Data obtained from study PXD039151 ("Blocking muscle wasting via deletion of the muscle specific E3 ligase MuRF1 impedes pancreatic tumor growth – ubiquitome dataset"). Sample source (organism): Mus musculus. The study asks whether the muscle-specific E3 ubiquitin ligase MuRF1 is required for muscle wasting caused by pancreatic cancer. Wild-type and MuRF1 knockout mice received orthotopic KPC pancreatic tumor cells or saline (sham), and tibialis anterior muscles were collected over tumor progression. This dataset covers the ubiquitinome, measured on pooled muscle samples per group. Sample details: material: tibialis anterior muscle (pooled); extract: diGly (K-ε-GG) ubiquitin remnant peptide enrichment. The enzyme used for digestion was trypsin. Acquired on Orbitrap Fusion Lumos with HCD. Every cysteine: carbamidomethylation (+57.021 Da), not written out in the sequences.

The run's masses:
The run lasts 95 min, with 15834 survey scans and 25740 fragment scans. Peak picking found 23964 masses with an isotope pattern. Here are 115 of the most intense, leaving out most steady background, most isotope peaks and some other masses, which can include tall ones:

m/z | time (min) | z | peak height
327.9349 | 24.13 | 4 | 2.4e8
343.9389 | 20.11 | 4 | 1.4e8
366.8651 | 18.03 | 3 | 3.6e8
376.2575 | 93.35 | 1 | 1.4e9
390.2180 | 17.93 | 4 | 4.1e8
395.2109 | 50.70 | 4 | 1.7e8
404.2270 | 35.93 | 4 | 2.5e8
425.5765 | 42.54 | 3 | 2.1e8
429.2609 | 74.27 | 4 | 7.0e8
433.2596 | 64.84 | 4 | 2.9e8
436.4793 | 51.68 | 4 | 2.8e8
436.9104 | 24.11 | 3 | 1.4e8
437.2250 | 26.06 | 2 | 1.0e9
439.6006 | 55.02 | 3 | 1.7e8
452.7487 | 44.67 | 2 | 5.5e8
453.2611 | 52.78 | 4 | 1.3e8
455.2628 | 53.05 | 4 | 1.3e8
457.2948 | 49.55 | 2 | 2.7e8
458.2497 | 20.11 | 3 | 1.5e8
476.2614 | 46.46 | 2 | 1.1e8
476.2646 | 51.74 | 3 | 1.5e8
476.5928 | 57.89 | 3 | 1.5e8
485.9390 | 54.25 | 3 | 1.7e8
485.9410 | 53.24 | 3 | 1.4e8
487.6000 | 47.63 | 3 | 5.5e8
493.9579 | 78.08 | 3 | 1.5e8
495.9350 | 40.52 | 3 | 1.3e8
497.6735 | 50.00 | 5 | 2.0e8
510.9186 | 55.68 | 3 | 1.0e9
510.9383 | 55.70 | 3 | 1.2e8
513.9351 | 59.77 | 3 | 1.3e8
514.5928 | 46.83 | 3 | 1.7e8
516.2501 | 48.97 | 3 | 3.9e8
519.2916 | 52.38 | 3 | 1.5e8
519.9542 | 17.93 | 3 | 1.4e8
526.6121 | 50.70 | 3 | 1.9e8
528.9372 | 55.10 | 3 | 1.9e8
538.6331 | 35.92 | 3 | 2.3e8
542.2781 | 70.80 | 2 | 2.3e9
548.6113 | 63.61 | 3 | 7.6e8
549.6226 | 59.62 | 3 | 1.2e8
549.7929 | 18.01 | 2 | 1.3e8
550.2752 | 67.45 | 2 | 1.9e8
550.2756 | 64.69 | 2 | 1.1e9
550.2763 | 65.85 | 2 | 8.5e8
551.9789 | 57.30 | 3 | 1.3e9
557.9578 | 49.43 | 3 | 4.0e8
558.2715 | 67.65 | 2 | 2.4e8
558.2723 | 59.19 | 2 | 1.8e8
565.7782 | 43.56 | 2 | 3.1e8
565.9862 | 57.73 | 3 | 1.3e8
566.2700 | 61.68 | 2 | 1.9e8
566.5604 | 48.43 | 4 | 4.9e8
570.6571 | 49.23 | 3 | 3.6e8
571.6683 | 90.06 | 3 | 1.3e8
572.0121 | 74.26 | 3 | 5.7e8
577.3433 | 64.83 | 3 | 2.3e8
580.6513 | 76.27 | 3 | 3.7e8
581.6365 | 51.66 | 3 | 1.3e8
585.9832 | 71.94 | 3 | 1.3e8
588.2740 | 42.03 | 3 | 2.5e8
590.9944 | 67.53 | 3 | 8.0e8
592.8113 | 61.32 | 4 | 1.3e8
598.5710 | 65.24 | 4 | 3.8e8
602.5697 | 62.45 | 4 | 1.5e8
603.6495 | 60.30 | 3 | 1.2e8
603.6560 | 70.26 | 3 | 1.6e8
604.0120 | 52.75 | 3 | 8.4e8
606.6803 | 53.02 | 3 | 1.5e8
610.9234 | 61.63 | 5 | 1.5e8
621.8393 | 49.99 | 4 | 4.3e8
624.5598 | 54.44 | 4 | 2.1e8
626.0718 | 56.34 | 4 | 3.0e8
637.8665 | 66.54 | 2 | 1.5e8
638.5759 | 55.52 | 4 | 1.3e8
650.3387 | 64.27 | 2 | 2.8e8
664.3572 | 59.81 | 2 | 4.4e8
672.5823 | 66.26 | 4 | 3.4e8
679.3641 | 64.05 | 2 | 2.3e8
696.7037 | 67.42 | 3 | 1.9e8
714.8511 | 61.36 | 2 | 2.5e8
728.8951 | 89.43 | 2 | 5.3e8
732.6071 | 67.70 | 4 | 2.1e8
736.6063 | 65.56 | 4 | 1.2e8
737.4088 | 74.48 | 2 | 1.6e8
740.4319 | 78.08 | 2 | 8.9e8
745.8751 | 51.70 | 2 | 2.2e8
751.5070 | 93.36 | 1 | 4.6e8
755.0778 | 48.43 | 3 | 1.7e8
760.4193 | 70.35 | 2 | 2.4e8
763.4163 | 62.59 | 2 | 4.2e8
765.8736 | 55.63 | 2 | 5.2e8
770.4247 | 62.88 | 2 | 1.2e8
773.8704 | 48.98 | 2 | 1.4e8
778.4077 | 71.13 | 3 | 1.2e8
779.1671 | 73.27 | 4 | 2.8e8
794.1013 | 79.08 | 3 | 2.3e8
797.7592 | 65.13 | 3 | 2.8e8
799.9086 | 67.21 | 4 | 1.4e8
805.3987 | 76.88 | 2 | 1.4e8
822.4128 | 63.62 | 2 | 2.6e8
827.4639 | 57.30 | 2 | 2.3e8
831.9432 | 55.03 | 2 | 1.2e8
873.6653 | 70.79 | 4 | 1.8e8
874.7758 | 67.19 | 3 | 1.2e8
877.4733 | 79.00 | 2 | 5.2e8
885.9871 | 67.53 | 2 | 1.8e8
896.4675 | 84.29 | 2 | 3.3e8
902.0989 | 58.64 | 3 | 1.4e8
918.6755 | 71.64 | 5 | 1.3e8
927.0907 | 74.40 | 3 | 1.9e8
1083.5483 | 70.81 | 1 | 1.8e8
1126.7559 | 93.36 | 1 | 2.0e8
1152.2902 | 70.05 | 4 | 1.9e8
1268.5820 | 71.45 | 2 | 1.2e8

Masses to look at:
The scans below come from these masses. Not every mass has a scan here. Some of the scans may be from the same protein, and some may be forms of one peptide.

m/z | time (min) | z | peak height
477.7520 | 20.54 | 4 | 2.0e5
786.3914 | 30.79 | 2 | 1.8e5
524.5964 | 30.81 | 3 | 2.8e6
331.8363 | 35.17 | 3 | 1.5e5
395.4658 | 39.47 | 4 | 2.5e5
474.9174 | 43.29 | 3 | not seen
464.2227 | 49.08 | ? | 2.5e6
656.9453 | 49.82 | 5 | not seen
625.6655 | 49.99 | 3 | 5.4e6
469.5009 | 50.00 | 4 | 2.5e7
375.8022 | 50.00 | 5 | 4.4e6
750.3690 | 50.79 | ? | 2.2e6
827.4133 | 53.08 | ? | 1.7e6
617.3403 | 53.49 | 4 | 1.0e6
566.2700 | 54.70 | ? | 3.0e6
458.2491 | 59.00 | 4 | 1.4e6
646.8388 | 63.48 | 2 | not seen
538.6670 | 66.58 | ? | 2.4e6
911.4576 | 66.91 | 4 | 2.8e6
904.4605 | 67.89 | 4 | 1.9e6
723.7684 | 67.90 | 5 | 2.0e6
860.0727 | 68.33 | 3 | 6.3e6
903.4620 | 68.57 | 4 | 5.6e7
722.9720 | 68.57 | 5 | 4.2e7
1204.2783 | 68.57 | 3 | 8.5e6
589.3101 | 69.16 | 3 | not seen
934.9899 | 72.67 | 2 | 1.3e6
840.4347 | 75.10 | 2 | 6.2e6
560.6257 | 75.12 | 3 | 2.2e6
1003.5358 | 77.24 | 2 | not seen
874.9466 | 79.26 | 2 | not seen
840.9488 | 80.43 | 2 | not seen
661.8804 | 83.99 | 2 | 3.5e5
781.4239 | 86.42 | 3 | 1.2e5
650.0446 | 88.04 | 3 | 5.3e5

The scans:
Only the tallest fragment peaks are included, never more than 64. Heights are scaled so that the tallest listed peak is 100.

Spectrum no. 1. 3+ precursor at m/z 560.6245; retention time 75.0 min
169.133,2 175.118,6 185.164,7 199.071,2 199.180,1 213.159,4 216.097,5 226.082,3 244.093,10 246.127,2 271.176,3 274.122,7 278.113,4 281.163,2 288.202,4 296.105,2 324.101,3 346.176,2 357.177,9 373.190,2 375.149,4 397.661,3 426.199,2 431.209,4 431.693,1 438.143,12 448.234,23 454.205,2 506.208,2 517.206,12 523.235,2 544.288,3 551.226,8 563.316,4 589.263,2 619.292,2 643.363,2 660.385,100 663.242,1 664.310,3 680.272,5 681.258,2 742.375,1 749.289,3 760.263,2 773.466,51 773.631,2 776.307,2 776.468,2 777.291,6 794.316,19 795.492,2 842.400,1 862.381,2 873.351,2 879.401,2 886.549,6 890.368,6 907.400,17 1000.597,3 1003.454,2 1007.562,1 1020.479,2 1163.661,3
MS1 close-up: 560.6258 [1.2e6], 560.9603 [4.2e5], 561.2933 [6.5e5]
Suggested sequence: NEICYNILVLCLR
Confidence: secure
Alternatives: none
Source protein: Atypical kinase COQ8A, mitochondrial (Coq8a, Q60936)
Peak assignments: 175.118 (y1); 185.164 (internal LV-CO); 213.159 (internal LV); 216.097 (a2); 226.082 (b2-H2O); 244.093 (b2); 246.127 (internal IC-CO); 271.176 (y2-NH3); 274.122 (internal IC); 278.113 (internal YN); 281.163 (y4^2); 288.202 (y2); 296.105 (internal CY-CO); 324.101 (internal CY); 357.177 (b3); 373.190 (internal VLC); 431.209 (y3-NH3); 438.143 (internal CYN); 448.234 (y3); 517.206 (b4); 544.288 (y4-NH3); 551.226 (internal ICYN); 643.363 (y5-NH3); 660.385 (y5); 663.242 (b5-NH3); 680.272 (b5); 773.466 (y6); 776.307 (b6-H2O); 777.291 (b6-NH3); 794.316 (b6); 879.401 (a7); 886.549 (y7); 890.368 (b7-NH3); 907.400 (b7); 1000.597 (y8); 1003.454 (b8-NH3); 1020.479 (b8); 1163.661 (y9)

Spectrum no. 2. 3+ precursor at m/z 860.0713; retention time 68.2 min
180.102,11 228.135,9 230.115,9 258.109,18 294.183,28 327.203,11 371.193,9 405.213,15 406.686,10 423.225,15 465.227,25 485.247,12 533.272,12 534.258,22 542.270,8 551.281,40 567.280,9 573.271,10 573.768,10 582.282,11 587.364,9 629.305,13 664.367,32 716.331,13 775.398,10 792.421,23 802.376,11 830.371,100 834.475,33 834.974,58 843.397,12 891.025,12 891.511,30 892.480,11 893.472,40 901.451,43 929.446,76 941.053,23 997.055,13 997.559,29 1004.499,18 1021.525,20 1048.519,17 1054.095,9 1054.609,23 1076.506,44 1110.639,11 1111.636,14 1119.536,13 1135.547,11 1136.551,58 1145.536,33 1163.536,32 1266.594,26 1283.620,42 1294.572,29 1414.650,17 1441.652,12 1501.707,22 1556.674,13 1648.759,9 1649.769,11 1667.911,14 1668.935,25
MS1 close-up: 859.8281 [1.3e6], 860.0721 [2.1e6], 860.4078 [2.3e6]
Suggested sequence: no reliable match
Seems to contain ions of: RAGAEGSSNVFSMFDQTQIQEFK, charge 3, m/z 859.74; its peaks: 294.183 (y2); 423.225 (y3); 485.247 (b5); 542.270 (b6); 551.281 (y4); 629.305 (b7); 664.367 (y5); 716.331 (b8); 792.421 (y6); 830.371 (b9); 893.472 (y7); 929.446 (b10); 1021.525 (y8); 1076.506 (b11); 1136.551 (y9); 1283.620 (y10); 1441.652 (b14); 1501.707 (y12); 1556.674 (b15); 1648.759 (y13)

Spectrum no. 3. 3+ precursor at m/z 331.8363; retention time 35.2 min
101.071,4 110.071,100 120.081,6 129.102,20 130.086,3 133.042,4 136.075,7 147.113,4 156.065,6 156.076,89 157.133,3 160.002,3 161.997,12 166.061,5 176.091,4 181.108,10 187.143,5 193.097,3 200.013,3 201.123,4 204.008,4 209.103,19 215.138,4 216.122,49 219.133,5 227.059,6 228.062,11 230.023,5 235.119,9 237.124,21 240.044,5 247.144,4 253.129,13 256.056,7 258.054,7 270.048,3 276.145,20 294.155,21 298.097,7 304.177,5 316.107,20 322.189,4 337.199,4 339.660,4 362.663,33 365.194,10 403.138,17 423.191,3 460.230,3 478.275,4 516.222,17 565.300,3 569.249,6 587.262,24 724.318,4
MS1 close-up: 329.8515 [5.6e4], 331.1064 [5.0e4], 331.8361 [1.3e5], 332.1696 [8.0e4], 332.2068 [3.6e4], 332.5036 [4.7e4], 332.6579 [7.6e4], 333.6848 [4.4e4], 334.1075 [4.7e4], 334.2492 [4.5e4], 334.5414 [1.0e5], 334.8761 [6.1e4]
Suggested sequence: LGVHALSCH
Confidence: secure
Alternatives: none
Source protein: L-lactate dehydrogenase A chain (Ldha, P06151)
Peak assignments: 110.071 (imm. H); 133.042 (imm. C(cam)); 156.076 (y1); 181.108 (internal HA-CO); 201.123 (internal LS); 209.103 (internal HA); 294.155 (internal GVH); 298.097 (y2-H2O); 316.107 (y2); 322.189 (internal HAL); 362.663 (y6^2); 365.194 (internal GVHA); 403.138 (y3); 478.275 (b5); 516.222 (y4); 569.249 (y5-H2O); 587.262 (y5); 724.318 (y6)

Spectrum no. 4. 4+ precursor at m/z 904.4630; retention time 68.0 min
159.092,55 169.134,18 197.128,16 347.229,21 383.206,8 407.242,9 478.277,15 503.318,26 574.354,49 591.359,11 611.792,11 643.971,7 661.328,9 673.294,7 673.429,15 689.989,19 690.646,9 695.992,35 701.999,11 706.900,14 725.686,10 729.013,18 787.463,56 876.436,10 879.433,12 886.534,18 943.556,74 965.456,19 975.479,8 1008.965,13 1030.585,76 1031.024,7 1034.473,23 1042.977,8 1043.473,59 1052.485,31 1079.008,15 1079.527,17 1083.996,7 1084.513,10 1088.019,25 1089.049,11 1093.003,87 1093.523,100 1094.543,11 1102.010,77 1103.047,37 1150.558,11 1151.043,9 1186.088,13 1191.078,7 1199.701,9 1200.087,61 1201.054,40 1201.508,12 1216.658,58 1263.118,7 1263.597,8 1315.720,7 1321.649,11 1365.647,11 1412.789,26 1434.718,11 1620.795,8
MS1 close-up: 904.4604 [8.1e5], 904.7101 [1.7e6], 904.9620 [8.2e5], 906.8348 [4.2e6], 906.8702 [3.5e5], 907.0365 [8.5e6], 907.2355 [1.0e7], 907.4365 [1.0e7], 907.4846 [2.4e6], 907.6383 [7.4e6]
Suggested sequence: LGVHALSCHGW[+3.9949]VLGEHGDSSVPVWSGVNVAGVSLK
Confidence: probable
Alternatives: none
Source protein: L-lactate dehydrogenase A chain (Ldha, P06151)
Peak assignments: 159.092 (imm. W); 169.134 (internal VP-CO); 197.128 (internal VP); 347.229 (y3); 383.206 (internal PVW); 407.242 (b4); 478.277 (b5); 503.318 (y5); 574.354 (y6); 591.359 (b6); 611.792 (b11^2); 643.971 (b18^3); 661.328 (b12^2); 673.429 (y7); 701.999 (b20^3); 706.900 (y14^2); 787.463 (y8); 879.433 (b16^2); 886.534 (y9); 943.556 (y10); 965.456 (b18^2); 975.479 (b9); 1008.965 (b19^2); 1030.585 (y11); 1043.473 (b20-H2O^2); 1052.485 (b20^2); 1093.003 (b21-H2O^2); 1102.010 (b21^2); 1150.558 (b22^2); 1191.078 (b23-H2O^2); 1200.087 (b23^2); 1216.658 (y12); 1315.720 (y13); 1321.649 (b12); 1412.789 (y14); 1434.718 (b13); 1620.795 (b15)

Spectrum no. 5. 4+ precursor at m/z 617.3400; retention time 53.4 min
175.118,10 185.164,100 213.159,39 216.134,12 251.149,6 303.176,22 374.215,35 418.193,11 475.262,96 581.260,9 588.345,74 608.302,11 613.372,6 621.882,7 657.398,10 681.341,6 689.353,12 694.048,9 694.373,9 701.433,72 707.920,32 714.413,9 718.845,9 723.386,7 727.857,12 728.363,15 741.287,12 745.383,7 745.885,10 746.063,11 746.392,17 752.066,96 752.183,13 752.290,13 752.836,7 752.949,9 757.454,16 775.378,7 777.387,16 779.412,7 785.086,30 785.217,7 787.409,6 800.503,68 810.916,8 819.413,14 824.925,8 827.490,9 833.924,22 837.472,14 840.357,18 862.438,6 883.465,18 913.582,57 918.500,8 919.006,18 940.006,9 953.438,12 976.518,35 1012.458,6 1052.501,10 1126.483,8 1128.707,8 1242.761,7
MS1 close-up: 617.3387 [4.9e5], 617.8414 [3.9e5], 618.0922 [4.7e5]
Suggested sequence: IVSSKDYCVTANSKLVIITAGAR
Confidence: secure
Alternatives: none
Source protein: L-lactate dehydrogenase A chain (Ldha, P06151)
Peak assignments: 175.118 (y1); 185.164 (a2); 213.159 (b2); 216.134 (internal SK); 303.176 (y3); 374.215 (y4); 418.193 (internal SSKD); 475.262 (y5); 588.345 (y6); 613.372 (y12-NH3^2); 621.882 (y12^2); 657.398 (y13^2); 694.048 (y19^3); 701.433 (y7); 707.920 (y14^2); 752.066 (y21^3); 757.454 (y15^2); 777.387 (b14^2); 785.086 (y22^3); 800.503 (y8); 824.925 (b15-H2O^2); 833.924 (b15^2); 837.472 (y16^2); 883.465 (b16^2); 913.582 (y9); 919.006 (y17^2); 940.006 (b17^2); 953.438 (b8); 976.518 (y18^2); 1052.501 (b9); 1128.707 (y11); 1242.761 (y12)

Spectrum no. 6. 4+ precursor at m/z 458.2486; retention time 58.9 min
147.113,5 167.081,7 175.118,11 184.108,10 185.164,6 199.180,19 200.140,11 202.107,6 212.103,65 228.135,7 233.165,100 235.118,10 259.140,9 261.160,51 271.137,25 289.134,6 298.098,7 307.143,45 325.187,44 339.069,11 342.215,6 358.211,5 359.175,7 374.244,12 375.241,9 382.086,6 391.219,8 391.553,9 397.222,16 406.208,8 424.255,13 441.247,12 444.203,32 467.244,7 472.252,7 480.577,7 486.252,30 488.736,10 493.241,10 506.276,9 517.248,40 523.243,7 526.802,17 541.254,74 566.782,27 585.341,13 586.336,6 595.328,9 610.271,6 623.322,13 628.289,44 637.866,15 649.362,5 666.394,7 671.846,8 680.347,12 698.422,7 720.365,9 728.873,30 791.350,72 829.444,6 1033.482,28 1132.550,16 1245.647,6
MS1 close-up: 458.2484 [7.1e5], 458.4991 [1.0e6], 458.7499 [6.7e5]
Suggested sequence: FIIPNIVK[+114.0429]YSPHCK
Confidence: secure
Alternatives: none
Source protein: L-lactate dehydrogenase A chain (Ldha, P06151)
Peak assignments: 147.113 (y1); 184.108 (internal PN-CO); 200.140 (internal NI-CO); 212.103 (internal PN); 228.135 (internal NI); 233.165 (a2); 235.118 (internal PH); 261.160 (b2); 289.134 (y2-H2O); 298.098 (internal HC); 307.143 (y2); 325.187 (internal IPN); 342.215 (internal VK[+114.0429]); 374.244 (b3); 406.208 (internal K[+114.0429]Y); 424.255 (internal PNIV); 444.203 (y3); 486.252 (y11^3); 493.241 (internal K[+114.0429]YS); 517.248 (y7^2); 523.243 (y4-H2O); 541.254 (y4); 566.782 (y8^2); 585.341 (b5); 610.271 (y5-H2O); 623.322 (y9^2); 628.289 (y5); 666.394 (internal PNIVK[+114.0429]); 680.347 (y10^2); 698.422 (b6); 720.365 (y11-NH3^2); 728.873 (y11^2); 791.350 (y6); 1033.482 (y7); 1132.550 (y8); 1245.647 (y9)

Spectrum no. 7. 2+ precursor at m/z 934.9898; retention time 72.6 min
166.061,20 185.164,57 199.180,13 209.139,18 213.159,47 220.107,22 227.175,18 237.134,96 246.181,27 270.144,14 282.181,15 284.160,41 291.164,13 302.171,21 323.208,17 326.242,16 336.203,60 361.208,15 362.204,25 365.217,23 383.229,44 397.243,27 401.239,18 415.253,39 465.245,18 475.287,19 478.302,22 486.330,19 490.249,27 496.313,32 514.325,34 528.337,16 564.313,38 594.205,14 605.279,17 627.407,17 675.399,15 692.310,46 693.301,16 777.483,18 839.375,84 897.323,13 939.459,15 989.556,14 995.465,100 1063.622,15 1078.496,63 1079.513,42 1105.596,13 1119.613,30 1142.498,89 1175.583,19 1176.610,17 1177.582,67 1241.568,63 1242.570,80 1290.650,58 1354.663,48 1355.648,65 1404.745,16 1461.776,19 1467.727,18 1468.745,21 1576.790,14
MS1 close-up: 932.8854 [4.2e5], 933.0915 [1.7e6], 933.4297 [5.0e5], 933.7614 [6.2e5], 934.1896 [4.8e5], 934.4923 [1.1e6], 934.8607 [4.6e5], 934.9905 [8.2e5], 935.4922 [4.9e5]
Suggested sequence: no peptide assigned
Seems to contain ions of: LVSTLLVM[+15.9949]GVFSDEDVK, charge 2, m/z 934.49; its peaks: 213.159 (b2); 246.181 (y2); 361.208 (y3); 401.239 (b4); 490.249 (y4); 514.325 (b5); 605.279 (y5); 627.407 (b6); 692.310 (y6); 839.375 (y7); 995.465 (y9); 1142.498 (y10); 1241.568 (y11); 1354.663 (y12)

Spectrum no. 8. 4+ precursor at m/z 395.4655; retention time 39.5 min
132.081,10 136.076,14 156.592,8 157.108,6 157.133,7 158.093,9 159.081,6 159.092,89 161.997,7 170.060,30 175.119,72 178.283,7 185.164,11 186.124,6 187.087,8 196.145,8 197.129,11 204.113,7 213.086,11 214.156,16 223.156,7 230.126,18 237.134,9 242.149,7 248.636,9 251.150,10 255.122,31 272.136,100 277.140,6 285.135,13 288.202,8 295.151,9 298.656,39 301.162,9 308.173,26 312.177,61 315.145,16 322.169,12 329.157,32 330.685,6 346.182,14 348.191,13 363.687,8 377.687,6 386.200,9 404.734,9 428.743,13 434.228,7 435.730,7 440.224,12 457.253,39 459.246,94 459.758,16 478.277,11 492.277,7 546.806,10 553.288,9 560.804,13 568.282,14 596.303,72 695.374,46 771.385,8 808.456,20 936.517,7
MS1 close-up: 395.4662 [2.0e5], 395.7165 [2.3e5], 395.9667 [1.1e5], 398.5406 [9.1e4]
Suggested sequence: RDGKWQIVHFHR
Confidence: secure
Alternatives: none
Source protein: Calcium/calmodulin-dependent protein kinase type II subunit alpha (Camk2a, P11798)
Peak assignments: 156.592 (y2^2); 157.108 (y1-H2O); 158.093 (y1-NH3); 159.092 (imm. W); 175.119 (y1); 186.124 (internal GK); 214.156 (internal QI-CO); 230.126 (y3^2); 237.134 (internal VH); 242.149 (internal QI); 272.136 (b2); 285.135 (internal HF); 295.151 (y2-NH3); 298.656 (y4^2); 301.162 (a3); 312.177 (y2); 315.145 (internal WQ); 322.169 (b5^2); 329.157 (b3); 348.191 (y5^2); 377.687 (b6-NH3^2); 386.200 (b6^2); 404.734 (y6^2); 434.228 (b7-NH3^2); 440.224 (b4-NH3); 457.253 (b4); 459.246 (y3); 478.277 (internal QIVH); 492.277 (b8^2); 553.288 (y8-NH3^2); 560.804 (b9^2); 596.303 (y4); 695.374 (y5); 771.385 (b6); 808.456 (y6); 936.517 (y7)

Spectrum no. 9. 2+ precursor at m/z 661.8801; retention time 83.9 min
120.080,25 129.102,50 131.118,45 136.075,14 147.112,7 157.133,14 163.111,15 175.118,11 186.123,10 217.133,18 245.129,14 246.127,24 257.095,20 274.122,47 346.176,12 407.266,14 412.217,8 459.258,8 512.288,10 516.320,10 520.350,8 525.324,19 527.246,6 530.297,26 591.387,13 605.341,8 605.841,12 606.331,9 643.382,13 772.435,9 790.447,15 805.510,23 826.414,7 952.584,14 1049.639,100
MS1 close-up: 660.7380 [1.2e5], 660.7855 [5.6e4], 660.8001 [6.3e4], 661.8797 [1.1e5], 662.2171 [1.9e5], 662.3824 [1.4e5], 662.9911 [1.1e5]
Suggested sequence: ICPFTIAIFLK
Confidence: secure
Alternatives: none
Source protein: Importin-9 (Ipo9, Q91YE6)
Peak assignments: 120.080 (imm. F); 129.102 (y1-H2O); 147.112 (y1); 217.133 (internal PF-CO); 245.129 (internal PF); 246.127 (a2); 274.122 (b2); 346.176 (internal PFT); 407.266 (y3); 459.258 (internal PFTI); 516.320 (y9-H2O^2); 520.350 (y4); 525.324 (y9^2); 530.297 (internal PFTIA); 591.387 (y5); 605.341 (y10^2); 643.382 (internal PFTIAI); 952.584 (y8); 1049.639 (y9)

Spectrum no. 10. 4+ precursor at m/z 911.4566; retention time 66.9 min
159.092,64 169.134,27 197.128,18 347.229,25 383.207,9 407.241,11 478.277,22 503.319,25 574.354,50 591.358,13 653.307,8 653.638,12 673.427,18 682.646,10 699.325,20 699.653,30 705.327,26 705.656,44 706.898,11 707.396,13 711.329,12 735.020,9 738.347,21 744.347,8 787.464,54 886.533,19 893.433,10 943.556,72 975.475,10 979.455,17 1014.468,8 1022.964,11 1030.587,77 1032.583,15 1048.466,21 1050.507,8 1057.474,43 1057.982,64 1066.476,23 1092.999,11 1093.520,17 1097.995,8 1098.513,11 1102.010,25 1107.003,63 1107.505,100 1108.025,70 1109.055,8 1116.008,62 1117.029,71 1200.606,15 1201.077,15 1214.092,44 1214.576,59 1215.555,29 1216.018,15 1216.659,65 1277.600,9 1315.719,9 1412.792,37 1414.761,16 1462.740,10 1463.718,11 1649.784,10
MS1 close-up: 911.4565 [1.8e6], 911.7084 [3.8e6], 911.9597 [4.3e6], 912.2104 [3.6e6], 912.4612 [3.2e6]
Relative to scan 4, this peptide measures about 27.97 Da heavier. Shared peaks include that scan's y8, y9, y10, y11, y12, y13, y14 and y14^2. Moved by the same mass, divided by the ion's charge: that scan's b16^2 to 893.433, b18^2 to 979.455, b18^3 to 653.307, b19^2 to 1022.964, b20^2 to 1066.476.
Suggested sequence: LGVHALSCHGW[+31.9898]VLGEHGDSSVPVWSGVNVAGVSLK
Confidence: favoured
Alternatives: none
Source protein: L-lactate dehydrogenase A chain (Ldha, P06151), if the peptide is right
Peak assignments: 159.092 (imm. W); 169.134 (internal VP-CO); 197.128 (internal VP); 347.229 (y3); 383.207 (internal PVW); 407.241 (b4); 478.277 (b5); 503.319 (y5); 574.354 (y6); 591.358 (b6); 653.307 (b18^3); 653.638 (b18^3 isotope); 673.427 (y7); 706.898 (y14^2); 707.396 (y14^2 isotope); 711.329 (b20^3); 744.347 (b21^3); 787.464 (y8); 886.533 (y9); 893.433 (b16^2); 943.556 (y10); 975.475 (b9); 979.455 (b18^2); 1022.964 (b19^2); 1030.587 (y11); 1057.474 (b20-H2O^2); 1057.982 (b20-H2O^2 isotope); 1066.476 (b20^2); 1107.003 (b21-H2O^2); 1107.505 (b21-H2O^2 isotope); 1116.008 (b21^2); 1214.092 (b23^2); 1216.659 (y12); 1315.719 (y13); 1412.792 (y14); 1462.740 (b13)

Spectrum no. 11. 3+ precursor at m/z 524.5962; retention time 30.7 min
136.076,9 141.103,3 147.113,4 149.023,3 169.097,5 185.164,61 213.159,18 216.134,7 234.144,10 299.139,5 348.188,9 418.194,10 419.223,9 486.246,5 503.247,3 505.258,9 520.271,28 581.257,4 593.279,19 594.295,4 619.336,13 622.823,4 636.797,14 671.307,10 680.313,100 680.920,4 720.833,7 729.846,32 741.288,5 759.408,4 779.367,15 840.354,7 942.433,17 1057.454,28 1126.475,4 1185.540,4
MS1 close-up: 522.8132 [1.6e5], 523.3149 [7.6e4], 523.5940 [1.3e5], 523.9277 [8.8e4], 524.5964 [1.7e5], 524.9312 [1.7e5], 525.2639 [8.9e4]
Against scan 5, the neutral mass is about 894.56 Da lighter. The peaks in common include scan 5's b2. Moved by the same mass: that scan's y11 to 234.144 (y2 here), y12 to 348.188 (y3 here).
Suggested sequence: IVSSKDYCVTANSK
Confidence: secure
Alternatives: none
Source protein: L-lactate dehydrogenase A chain (Ldha, P06151)
Peak assignments: 136.076 (imm. Y); 147.113 (y1); 185.164 (a2); 213.159 (b2); 216.134 (y2-H2O); 234.144 (y2); 348.188 (y3); 418.194 (internal SSKD); 419.223 (y4); 503.247 (y5-NH3); 520.271 (y5); 593.279 (y10^2); 619.336 (y6); 636.797 (y11^2); 671.307 (y12-H2O^2); 680.313 (y12^2); 720.833 (y13-H2O^2); 729.846 (y13^2); 779.367 (y7); 942.433 (y8); 1057.454 (y9); 1185.540 (y10)

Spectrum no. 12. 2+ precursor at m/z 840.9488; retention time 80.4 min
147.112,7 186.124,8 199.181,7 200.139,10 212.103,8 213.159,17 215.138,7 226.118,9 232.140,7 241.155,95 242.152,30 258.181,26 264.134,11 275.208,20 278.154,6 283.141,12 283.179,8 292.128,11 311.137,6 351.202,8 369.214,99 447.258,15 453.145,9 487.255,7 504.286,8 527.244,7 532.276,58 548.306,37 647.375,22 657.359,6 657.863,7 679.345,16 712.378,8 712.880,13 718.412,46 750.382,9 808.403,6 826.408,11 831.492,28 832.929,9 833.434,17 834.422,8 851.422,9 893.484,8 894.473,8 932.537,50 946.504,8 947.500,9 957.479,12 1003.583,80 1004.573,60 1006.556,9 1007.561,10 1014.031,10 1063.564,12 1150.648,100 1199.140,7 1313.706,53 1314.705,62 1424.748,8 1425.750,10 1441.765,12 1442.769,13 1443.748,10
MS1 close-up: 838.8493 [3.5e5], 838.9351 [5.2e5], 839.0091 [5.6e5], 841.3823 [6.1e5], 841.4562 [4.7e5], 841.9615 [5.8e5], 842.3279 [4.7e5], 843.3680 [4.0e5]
Suggested sequence: unknown

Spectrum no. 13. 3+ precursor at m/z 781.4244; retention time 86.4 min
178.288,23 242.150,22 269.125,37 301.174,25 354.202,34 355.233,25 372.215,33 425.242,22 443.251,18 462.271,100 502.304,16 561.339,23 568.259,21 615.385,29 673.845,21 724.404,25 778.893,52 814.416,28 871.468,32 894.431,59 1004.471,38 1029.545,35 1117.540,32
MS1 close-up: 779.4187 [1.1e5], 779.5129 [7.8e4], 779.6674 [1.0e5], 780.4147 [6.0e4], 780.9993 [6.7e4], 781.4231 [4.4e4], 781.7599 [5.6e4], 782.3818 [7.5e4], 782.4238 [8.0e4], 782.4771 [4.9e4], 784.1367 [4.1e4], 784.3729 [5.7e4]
Suggested sequence: QLIFIIPGNPGYSAFYVPFAK
Confidence: secure
Alternatives: none
Source protein: Lipid droplet-associated hydrolase (Ldah, Q8BVA5)
Peak assignments: 242.150 (b2); 269.125 (internal PGN); 355.233 (b3); 462.271 (y4); 502.304 (b4); 561.339 (y5); 615.385 (b5); 673.845 (y12^2); 724.404 (y6); 871.468 (y7); 1029.545 (y9)

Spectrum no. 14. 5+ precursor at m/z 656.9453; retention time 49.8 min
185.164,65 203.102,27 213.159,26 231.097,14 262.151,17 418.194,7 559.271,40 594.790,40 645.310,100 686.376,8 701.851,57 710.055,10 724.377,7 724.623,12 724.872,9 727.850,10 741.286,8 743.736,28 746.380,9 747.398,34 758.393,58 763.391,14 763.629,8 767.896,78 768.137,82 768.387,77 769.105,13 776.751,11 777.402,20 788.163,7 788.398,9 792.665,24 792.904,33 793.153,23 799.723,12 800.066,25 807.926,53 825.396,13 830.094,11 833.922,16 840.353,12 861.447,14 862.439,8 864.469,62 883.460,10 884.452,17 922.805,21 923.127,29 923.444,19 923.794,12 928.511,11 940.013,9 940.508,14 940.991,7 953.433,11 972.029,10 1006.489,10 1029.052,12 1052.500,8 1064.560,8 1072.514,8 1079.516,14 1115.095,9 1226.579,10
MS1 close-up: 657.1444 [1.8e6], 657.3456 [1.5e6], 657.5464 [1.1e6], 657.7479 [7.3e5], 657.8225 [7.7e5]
Relative to scan 5, this peptide measures about 814.36 Da heavier. Recurring here: that scan's b2, b8, b9, b15^2, b16^2 and b17^2. Shifted by that mass, divided by the ion's charge: that scan's y12^2 to 1029.052 (y19^2 here), y13^2 to 1064.560 (y20^2 here), y14^2 to 1115.095 (y21^2 here).
Suggested sequence: IVSSKDYCVTANSKLVIITAGARQQEGESR
Confidence: secure
Alternatives: none
Source protein: L-lactate dehydrogenase A chain (Ldha, P06151)
Peak assignments: 185.164 (a2); 213.159 (b2); 262.151 (y2); 418.194 (internal SSKD); 559.271 (y10^2); 594.790 (y11^2); 645.310 (y12^2); 686.376 (y19^3); 701.851 (y13^2); 710.055 (y20^3); 743.736 (y21^3); 758.393 (y14^2); 768.387 (b14-H2O^2); 776.751 (y22^3); 807.926 (y15^2); 825.396 (b15-NH3^2); 830.094 (y23^3); 833.922 (b15^2); 864.469 (y16^2); 883.460 (b16^2); 884.452 (y24^3); 922.805 (y25^3); 928.511 (y17^2); 940.013 (b17^2); 940.508 (b17^2 isotope); 953.433 (b8); 972.029 (y18^2); 1029.052 (y19^2); 1052.500 (b9); 1064.560 (y20^2); 1115.095 (y21^2)
Probable second peptide in the scan: TEGGATVTVKDDQVFSMNPPKYDK, charge 4, m/z 657.57; its peaks: 231.097 (b2); 747.398 (y6); 861.447 (y7); 1079.516 (y9); 1226.579 (y10)

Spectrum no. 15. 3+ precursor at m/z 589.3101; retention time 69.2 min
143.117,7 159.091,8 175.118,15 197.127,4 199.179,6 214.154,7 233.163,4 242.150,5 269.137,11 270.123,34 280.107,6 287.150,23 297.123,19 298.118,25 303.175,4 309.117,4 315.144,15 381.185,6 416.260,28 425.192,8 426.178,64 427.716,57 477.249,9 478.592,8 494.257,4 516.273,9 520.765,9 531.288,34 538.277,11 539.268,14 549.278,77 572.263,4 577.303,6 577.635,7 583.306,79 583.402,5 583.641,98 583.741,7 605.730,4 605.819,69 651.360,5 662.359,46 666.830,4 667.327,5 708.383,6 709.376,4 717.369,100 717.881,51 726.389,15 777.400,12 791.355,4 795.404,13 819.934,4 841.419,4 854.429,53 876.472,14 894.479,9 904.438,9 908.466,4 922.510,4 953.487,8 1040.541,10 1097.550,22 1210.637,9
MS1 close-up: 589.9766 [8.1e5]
Suggested sequence: QWQLLGSVHWDLQR
Confidence: secure
Alternatives: none
Source protein: Pre-B-cell leukemia transcription factor-interacting protein 1 (Pbxip1, Q3TVI8)
Peak assignments: 159.091 (imm. W); 175.118 (y1); 214.154 (internal QL-CO); 242.150 (internal QL); 287.150 (a2); 298.118 (b2-NH3); 303.175 (y2); 315.144 (b2); 381.185 (internal GSVH); 416.260 (y3); 425.192 (b3-H2O); 426.178 (b3-NH3); 427.716 (y6^2); 477.249 (y7^2); 516.273 (b9-H2O^2); 520.765 (y8^2); 531.288 (y4); 538.277 (b4-H2O); 539.268 (b4-NH3); 549.278 (y9^2); 583.306 (p-H2O^3); 583.641 (p-NH3^3); 605.819 (y10^2); 651.360 (b5-H2O); 662.359 (y11^2); 666.830 (b11-H2O^2); 667.327 (b11-NH3^2); 708.383 (b6-H2O); 709.376 (b6-NH3); 717.369 (y5); 717.881 (y12-NH3^2); 726.389 (b6); 795.404 (b7-H2O); 854.429 (y6); 894.479 (b8-H2O); 953.487 (y7); 1040.541 (y8); 1097.550 (y9); 1210.637 (y10)

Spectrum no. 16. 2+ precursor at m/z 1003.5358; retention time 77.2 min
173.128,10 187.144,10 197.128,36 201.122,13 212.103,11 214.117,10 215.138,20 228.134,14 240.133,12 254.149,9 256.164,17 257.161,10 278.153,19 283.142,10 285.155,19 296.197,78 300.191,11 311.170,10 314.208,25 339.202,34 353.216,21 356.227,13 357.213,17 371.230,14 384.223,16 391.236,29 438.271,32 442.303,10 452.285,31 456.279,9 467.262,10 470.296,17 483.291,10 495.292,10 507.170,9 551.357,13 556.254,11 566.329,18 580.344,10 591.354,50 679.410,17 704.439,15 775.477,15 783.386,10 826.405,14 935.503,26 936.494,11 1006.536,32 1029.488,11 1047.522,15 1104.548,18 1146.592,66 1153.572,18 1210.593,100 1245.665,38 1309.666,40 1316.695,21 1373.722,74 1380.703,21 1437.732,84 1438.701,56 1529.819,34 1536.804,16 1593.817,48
Suggested sequence: ITVVGVGAVGM[+15.9949]ACAISILMK
Confidence: probable
Alternatives: none
Source protein: L-lactate dehydrogenase A chain (Ldha, P06151)
Peak assignments: 173.128 (internal TV-CO); 187.144 (a2); 197.128 (b2-H2O); 201.122 (internal TV); 214.117 (internal GVG); 215.138 (b2); 228.134 (internal VGA); 256.164 (internal VVG); 278.153 (y2); 285.155 (internal GVGA); 296.197 (b3-H2O); 300.191 (internal TVV); 314.208 (b3); 357.213 (internal TVVG); 391.236 (y3); 442.303 (a5); 452.285 (b5-H2O); 470.296 (b5); 551.357 (b6-H2O); 591.354 (y5); 679.410 (b8-H2O); 704.439 (y6); 775.477 (y7); 935.503 (y8); 1006.536 (y9); 1146.592 (y11-CH4SO); 1153.572 (y10); 1210.593 (y11); 1245.665 (y12-CH4SO); 1309.666 (y12); 1373.722 (y14-CH4SO); 1380.703 (y13); 1437.732 (y14); 1529.819 (y16-CH4SO); 1536.804 (y15); 1593.817 (y16)

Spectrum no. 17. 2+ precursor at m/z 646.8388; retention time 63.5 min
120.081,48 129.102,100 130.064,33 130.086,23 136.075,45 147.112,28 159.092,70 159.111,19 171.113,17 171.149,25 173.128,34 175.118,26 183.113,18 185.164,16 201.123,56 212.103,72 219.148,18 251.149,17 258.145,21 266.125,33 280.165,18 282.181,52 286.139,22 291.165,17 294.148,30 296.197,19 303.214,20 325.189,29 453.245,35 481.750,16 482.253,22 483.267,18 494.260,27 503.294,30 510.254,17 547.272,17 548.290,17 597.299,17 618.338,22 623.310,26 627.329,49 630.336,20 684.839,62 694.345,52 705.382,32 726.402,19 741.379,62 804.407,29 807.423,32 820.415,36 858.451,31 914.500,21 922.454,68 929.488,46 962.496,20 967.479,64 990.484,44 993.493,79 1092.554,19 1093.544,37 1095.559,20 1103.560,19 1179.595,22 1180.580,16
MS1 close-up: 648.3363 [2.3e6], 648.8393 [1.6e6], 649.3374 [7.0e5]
Suggested sequence: LSVADLAESIM[+15.9949]K
Confidence: secure
Alternatives: none
Source protein: L-lactate dehydrogenase A chain (Ldha, P06151)
Peak assignments: 129.102 (y1-H2O); 130.086 (y1-NH3); 147.112 (y1); 173.128 (a2); 183.113 (b2-H2O); 201.123 (b2); 258.145 (internal SVA); 282.181 (b3-H2O); 286.139 (internal VAD); 294.148 (y2); 494.260 (y4); 623.310 (y5); 694.345 (y6); 807.423 (y7); 858.451 (y8-CH4SO); 922.454 (y8); 929.488 (y9-CH4SO); 993.493 (y9); 1092.554 (y10); 1179.595 (y11)

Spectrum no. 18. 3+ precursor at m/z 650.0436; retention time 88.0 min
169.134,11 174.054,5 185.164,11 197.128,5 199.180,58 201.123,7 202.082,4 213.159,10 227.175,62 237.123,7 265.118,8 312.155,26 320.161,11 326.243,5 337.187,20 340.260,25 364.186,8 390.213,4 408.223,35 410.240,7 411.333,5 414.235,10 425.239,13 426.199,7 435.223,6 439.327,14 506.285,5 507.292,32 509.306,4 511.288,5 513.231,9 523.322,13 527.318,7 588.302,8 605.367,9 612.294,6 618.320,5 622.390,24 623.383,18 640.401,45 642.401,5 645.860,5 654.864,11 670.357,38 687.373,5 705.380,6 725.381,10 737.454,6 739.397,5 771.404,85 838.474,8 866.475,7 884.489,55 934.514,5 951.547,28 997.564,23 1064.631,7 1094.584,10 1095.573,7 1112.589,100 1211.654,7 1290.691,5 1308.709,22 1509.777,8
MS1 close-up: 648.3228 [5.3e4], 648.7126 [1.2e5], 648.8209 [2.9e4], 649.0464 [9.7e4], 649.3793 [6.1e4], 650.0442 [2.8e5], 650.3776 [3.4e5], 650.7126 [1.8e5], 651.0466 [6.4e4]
Suggested sequence: LLIVSNPVDILTYVAW[+3.9949]K
Confidence: probable
Alternatives: none
Source protein: L-lactate dehydrogenase A chain (Ldha, P06151)
Peak assignments: 169.134 (internal PV-CO); 185.164 (internal IV-CO); 197.128 (internal PV); 199.180 (a2); 202.082 (internal SN); 213.159 (internal IV); 227.175 (b2); 237.123 (internal TY-CO); 265.118 (internal TY); 312.155 (internal PVD); 320.161 (y2-NH3); 326.243 (internal LIV); 337.187 (y2); 340.260 (b3); 364.186 (internal TYV); 390.213 (y3-H2O); 408.223 (y3); 411.333 (a4); 414.235 (internal IVSN); 425.239 (internal PVDI); 426.199 (internal NPVD); 435.223 (internal TYVA); 439.327 (b4); 507.292 (y4); 622.390 (b6-H2O); 623.383 (b6-NH3); 640.401 (b6); 645.860 (y11-H2O^2); 654.864 (y11^2); 670.357 (y5); 737.454 (b7); 771.404 (y6); 866.475 (y7-H2O); 884.489 (y7); 934.514 (b9-NH3); 951.547 (b9); 997.564 (y8); 1064.631 (b10); 1094.584 (y9-H2O); 1095.573 (y9-NH3); 1112.589 (y9); 1211.654 (y10); 1290.691 (y11-H2O); 1308.709 (y11); 1509.777 (y13)

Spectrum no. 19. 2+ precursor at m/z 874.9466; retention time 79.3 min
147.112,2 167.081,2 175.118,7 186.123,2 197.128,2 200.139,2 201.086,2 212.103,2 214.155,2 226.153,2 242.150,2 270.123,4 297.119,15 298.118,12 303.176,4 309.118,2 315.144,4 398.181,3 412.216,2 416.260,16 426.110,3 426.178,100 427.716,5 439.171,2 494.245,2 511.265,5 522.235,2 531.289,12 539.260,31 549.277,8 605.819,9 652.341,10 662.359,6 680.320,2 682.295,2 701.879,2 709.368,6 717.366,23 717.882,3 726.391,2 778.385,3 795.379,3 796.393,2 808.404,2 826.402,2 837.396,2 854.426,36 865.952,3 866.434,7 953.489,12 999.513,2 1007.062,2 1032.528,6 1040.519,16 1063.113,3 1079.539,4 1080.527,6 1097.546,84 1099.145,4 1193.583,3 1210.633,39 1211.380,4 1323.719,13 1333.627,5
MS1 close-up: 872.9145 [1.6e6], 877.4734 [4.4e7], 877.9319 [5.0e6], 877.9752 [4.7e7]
Compared with scan 15, the neutral mass is about 17.03 Da lighter. The peaks in common include scan 15's y6, y7, y8, y9, y9^2, y10, y10^2 and y11^2. Shifted by that mass: scan 15's b2 to 298.118, b6 to 709.368.
Suggested sequence: [-17.0265]-QWQLLGSVHWDLQR
Confidence: secure
Alternatives: none
Source protein: Pre-B-cell leukemia transcription factor-interacting protein 1 (Pbxip1, Q3TVI8)
Peak assignments: 175.118 (y1); 214.155 (internal QL-CO); 242.150 (internal QL); 270.123 (a2); 298.118 (b2); 303.176 (y2); 315.144 (internal WQ); 398.181 (a3); 416.260 (y3); 426.178 (b3); 439.171 (internal HWD); 511.265 (a4); 522.235 (b4-NH3); 531.289 (y4); 539.260 (b4); 549.277 (y9^2); 605.819 (y10^2); 652.341 (b5); 662.359 (y11^2); 709.368 (b6); 717.366 (y5); 717.882 (y12-NH3^2); 726.391 (y12^2); 778.385 (b7-H2O); 796.393 (b7); 837.396 (y6-NH3); 854.426 (y6); 865.952 (p-H2O^2); 866.434 (p-NH3^2); 953.489 (y7); 1032.528 (b9); 1040.519 (y8); 1079.539 (y9-H2O); 1080.527 (y9-NH3); 1097.546 (y9); 1210.633 (y10); 1323.719 (y11); 1333.627 (b11)

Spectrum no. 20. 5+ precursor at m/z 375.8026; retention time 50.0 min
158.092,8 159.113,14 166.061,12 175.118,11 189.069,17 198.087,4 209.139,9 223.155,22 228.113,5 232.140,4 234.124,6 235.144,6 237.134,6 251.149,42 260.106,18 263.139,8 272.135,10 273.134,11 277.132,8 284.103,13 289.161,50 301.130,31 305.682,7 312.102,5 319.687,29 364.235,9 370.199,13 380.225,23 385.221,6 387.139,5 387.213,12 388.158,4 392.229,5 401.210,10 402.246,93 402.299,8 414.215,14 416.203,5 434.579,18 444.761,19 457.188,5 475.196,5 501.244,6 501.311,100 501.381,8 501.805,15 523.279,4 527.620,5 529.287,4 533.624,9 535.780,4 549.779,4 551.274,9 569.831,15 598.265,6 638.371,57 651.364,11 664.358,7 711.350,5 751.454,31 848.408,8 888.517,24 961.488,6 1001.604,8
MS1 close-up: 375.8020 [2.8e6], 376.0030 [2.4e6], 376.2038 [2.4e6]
Suggested sequence: MGAQSVYHLHIHVLGGR
Confidence: secure
Alternatives: none
Source protein: Adenosine 5'-monophosphoramidase HINT2 (Hint2, Q9D0S9)
Peak assignments: 158.092 (y1-NH3); 175.118 (y1); 189.069 (b2); 209.139 (internal HV-CO); 223.155 (internal HL-CO); 232.140 (y2); 235.144 (internal VY-CO); 237.134 (internal HV); 251.149 (internal HL); 260.106 (b3); 263.139 (internal VY); 272.135 (y3-NH3); 273.134 (internal YH-CO); 289.161 (y3); 301.130 (internal YH); 319.687 (y6^2); 364.235 (internal LHI); 380.225 (y10^3); 385.221 (y4-NH3); 402.246 (y4); 414.215 (internal YHL); 434.579 (y11^3); 444.761 (y8^2); 457.188 (b5-H2O); 475.196 (b5); 501.311 (y5); 551.274 (internal YHLH); 569.831 (y10^2); 638.371 (y6); 651.364 (y11^2); 751.454 (y7); 888.517 (y8); 1001.604 (y9)

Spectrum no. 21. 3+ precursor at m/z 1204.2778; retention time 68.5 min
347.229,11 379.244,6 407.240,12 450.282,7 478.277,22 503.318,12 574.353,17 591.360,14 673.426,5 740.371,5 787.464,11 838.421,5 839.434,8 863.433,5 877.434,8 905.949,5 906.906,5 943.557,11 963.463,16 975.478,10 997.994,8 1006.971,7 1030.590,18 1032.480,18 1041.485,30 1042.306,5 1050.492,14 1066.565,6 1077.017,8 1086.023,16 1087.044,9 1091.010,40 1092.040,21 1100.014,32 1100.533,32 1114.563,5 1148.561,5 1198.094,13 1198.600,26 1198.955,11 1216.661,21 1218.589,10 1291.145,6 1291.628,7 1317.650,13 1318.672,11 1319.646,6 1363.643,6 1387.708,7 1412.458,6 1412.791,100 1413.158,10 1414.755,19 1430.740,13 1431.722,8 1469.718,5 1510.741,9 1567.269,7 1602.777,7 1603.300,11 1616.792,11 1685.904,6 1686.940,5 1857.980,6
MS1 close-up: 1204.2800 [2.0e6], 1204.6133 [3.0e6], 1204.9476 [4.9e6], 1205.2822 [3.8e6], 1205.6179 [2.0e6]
Compared with scan 4, the neutral mass is about 4.01 Da lighter. Shared peaks include that scan's y5, y6, y7, y8, y10, y11, y12 and y14. Moved by the same mass, divided by the ion's charge: scan 4's b12 to 1317.650, b15 to 1616.792, b16^2 to 877.434, b18^2 to 963.463, b19^2 to 1006.971.
Suggested sequence: LGVHALSCHGWVLGEHGDSSVPVWSGVNVAGVSLK
Confidence: secure
Alternatives: none
Source protein: L-lactate dehydrogenase A chain (Ldha, P06151)
Peak assignments: 347.229 (y3); 379.244 (a4); 407.240 (b4); 450.282 (a5); 478.277 (b5); 503.318 (y5); 574.353 (y6); 591.360 (b6); 673.426 (y7); 787.464 (y8); 838.421 (b8); 877.434 (b16^2); 905.949 (b17^2); 943.557 (y10); 963.463 (b18^2); 975.478 (b9); 1006.971 (b19^2); 1030.590 (y11); 1041.485 (b20-H2O^2); 1050.492 (b20^2); 1091.010 (b21-H2O^2); 1100.014 (b21^2); 1148.561 (b22^2); 1198.094 (b23^2); 1198.600 (p-NH3^3); 1216.661 (y12); 1218.589 (b11); 1291.145 (b24^2); 1317.650 (b12); 1318.672 (y26^2); 1412.791 (y14); 1430.740 (b13); 1469.718 (b28^2); 1510.741 (y29^2); 1567.269 (y30^2); 1602.777 (y31^2); 1616.792 (b15); 1685.904 (y17); 1857.980 (y19)

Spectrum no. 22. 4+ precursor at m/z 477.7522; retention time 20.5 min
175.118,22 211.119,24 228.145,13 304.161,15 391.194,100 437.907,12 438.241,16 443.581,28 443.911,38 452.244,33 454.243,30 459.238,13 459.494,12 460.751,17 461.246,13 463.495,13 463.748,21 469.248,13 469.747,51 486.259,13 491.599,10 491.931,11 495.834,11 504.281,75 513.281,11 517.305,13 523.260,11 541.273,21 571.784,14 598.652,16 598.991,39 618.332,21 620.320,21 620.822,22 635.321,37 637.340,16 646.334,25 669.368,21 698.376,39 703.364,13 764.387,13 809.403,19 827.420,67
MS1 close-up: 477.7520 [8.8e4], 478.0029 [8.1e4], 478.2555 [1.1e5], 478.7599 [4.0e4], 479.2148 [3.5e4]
Suggested sequence: ARPESKPHK[+114.0429]QMLSER
Confidence: secure
Alternatives: none
Source protein: Atypical kinase COQ8A, mitochondrial (Coq8a, Q60936)
Peak assignments: 175.118 (y1); 211.119 (b2-NH3); 228.145 (b2); 304.161 (y2); 391.194 (y3); 452.244 (b8^2); 454.243 (b4); 486.259 (y4-H2O); 504.281 (y4); 513.281 (a5); 523.260 (b5-H2O); 541.273 (b5); 571.784 (y8^2); 620.320 (y9^2); 620.822 (y9^2 isotope); 635.321 (y5); 637.340 (b10^2); 669.368 (b6)

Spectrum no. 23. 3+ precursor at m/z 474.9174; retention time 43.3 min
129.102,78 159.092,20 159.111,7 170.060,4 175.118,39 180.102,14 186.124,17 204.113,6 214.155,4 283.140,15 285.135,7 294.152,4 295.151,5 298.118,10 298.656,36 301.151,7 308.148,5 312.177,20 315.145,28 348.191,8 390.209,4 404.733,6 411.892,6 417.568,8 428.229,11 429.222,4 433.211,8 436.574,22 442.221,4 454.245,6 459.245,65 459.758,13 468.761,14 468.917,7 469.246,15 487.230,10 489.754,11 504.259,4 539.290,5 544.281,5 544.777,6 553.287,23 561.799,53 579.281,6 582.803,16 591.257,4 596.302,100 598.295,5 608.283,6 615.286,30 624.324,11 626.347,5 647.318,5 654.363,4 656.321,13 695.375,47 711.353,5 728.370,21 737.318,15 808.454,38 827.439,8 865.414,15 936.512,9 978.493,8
Relative to scan 8, the neutral mass is about 156.10 Da lighter. The peaks in common include scan 8's y3, y4, y4^2, y5, y5^2, y6, y6^2 and y7. Shifted by that mass, divided by the ion's charge: that scan's b4 to 301.151 (b3 here), b6 to 615.286 (b5 here), b6^2 to 308.148 (b5^2 here).
Suggested sequence: DGKWQIVHFHR
Confidence: secure
Alternatives: none
Source protein: Calcium/calmodulin-dependent protein kinase type II subunit alpha (Camk2a, P11798)
Peak assignments: 159.092 (imm. W); 175.118 (y1); 186.124 (internal GK); 283.140 (b3-H2O); 285.135 (internal HF); 295.151 (y2-NH3); 298.656 (y4^2); 301.151 (b3); 308.148 (b5^2); 312.177 (y2); 315.145 (internal WQ); 348.191 (y5^2); 404.733 (y6^2); 417.568 (y9^3); 428.229 (internal WQI); 436.574 (y10^3); 442.221 (y3-NH3); 459.245 (y3); 468.761 (y7^2); 468.917 (p-H2O^3); 469.246 (p-NH3^3); 487.230 (b4); 553.287 (y8-NH3^2); 561.799 (y8^2); 579.281 (y4-NH3); 596.302 (y4); 615.286 (b5); 654.363 (y10^2); 695.375 (y5); 728.370 (b6); 808.454 (y6); 827.439 (b7); 936.512 (y7)

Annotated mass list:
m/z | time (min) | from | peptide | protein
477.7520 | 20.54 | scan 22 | ARPESKPHK[+114.0429]QMLSER | Coq8a
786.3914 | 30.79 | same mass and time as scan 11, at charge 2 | IVSSKDYCVTANSK | Ldha
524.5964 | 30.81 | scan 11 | IVSSKDYCVTANSK | Ldha
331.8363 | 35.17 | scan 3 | LGVHALSCH | Ldha
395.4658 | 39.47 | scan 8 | RDGKWQIVHFHR | Camk2a
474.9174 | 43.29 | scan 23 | DGKWQIVHFHR | Camk2a
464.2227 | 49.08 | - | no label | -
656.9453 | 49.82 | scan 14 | IVSSKDYCVTANSKLVIITAGARQQEGESR | Ldha
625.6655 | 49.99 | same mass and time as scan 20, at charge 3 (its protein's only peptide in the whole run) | MGAQSVYHLHIHVLGGR | Hint2 (rests on one peptide)
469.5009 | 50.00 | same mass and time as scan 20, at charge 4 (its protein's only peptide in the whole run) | MGAQSVYHLHIHVLGGR | Hint2 (rests on one peptide)
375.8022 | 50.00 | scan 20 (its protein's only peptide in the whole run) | MGAQSVYHLHIHVLGGR | Hint2 (rests on one peptide)
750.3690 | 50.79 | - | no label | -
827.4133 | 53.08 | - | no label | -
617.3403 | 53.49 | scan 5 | IVSSKDYCVTANSKLVIITAGAR | Ldha
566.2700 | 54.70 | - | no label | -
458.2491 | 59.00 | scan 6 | FIIPNIVK[+114.0429]YSPHCK | Ldha
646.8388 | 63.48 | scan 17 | LSVADLAESIM[+15.9949]K | Ldha
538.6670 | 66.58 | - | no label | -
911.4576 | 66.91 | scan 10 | LGVHALSCHGW[+31.9898]VLGEHGDSSVPVWSGVNVAGVSLK (uncertain) | Ldha, if the peptide is right
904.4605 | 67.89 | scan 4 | LGVHALSCHGW[+3.9949]VLGEHGDSSVPVWSGVNVAGVSLK | Ldha
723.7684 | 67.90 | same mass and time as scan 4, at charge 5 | LGVHALSCHGW[+3.9949]VLGEHGDSSVPVWSGVNVAGVSLK | Ldha
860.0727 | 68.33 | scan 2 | no label | -
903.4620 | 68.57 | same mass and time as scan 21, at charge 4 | LGVHALSCHGWVLGEHGDSSVPVWSGVNVAGVSLK | Ldha
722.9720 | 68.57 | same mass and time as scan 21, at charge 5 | LGVHALSCHGWVLGEHGDSSVPVWSGVNVAGVSLK | Ldha
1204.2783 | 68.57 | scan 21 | LGVHALSCHGWVLGEHGDSSVPVWSGVNVAGVSLK | Ldha
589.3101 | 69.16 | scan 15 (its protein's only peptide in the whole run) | QWQLLGSVHWDLQR | Pbxip1 (rests on one peptide)
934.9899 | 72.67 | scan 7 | no label | -
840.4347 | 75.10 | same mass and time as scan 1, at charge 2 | NEICYNILVLCLR | Coq8a
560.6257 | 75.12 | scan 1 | NEICYNILVLCLR | Coq8a
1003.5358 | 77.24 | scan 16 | ITVVGVGAVGM[+15.9949]ACAISILMK | Ldha
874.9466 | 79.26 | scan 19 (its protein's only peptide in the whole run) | [-17.0265]-QWQLLGSVHWDLQR | Pbxip1 (rests on one peptide)
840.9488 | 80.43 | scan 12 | no label | -
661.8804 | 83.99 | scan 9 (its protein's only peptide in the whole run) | ICPFTIAIFLK | Ipo9 (rests on one peptide)
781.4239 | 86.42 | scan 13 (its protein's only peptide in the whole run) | QLIFIIPGNPGYSAFYVPFAK | Ldah (rests on one peptide)
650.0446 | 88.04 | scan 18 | LLIVSNPVDILTYVAW[+3.9949]K | Ldha

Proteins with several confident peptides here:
- Scans 1 and 22: 2 peptides of Atypical kinase COQ8A, mitochondrial (Coq8a, Q60936). These scans cover residues 183-197 and 462-474 of its 645 residues.
- Scans 3, 4, 5, 6, 11, 14, 16, 17, 18 and 21: 9 peptides of L-lactate dehydrogenase A chain (Ldha, P06151). These scans cover residues 23-42, 77-106, 119-149, 178-212 and 254-265 of its 332 residues. Scan 10 may belong here too.
- Scans 8 and 23: 2 peptides of Calcium/calmodulin-dependent protein kinase type II subunit alpha (Camk2a, P11798). These scans cover residues 458-469 of its 478 residues.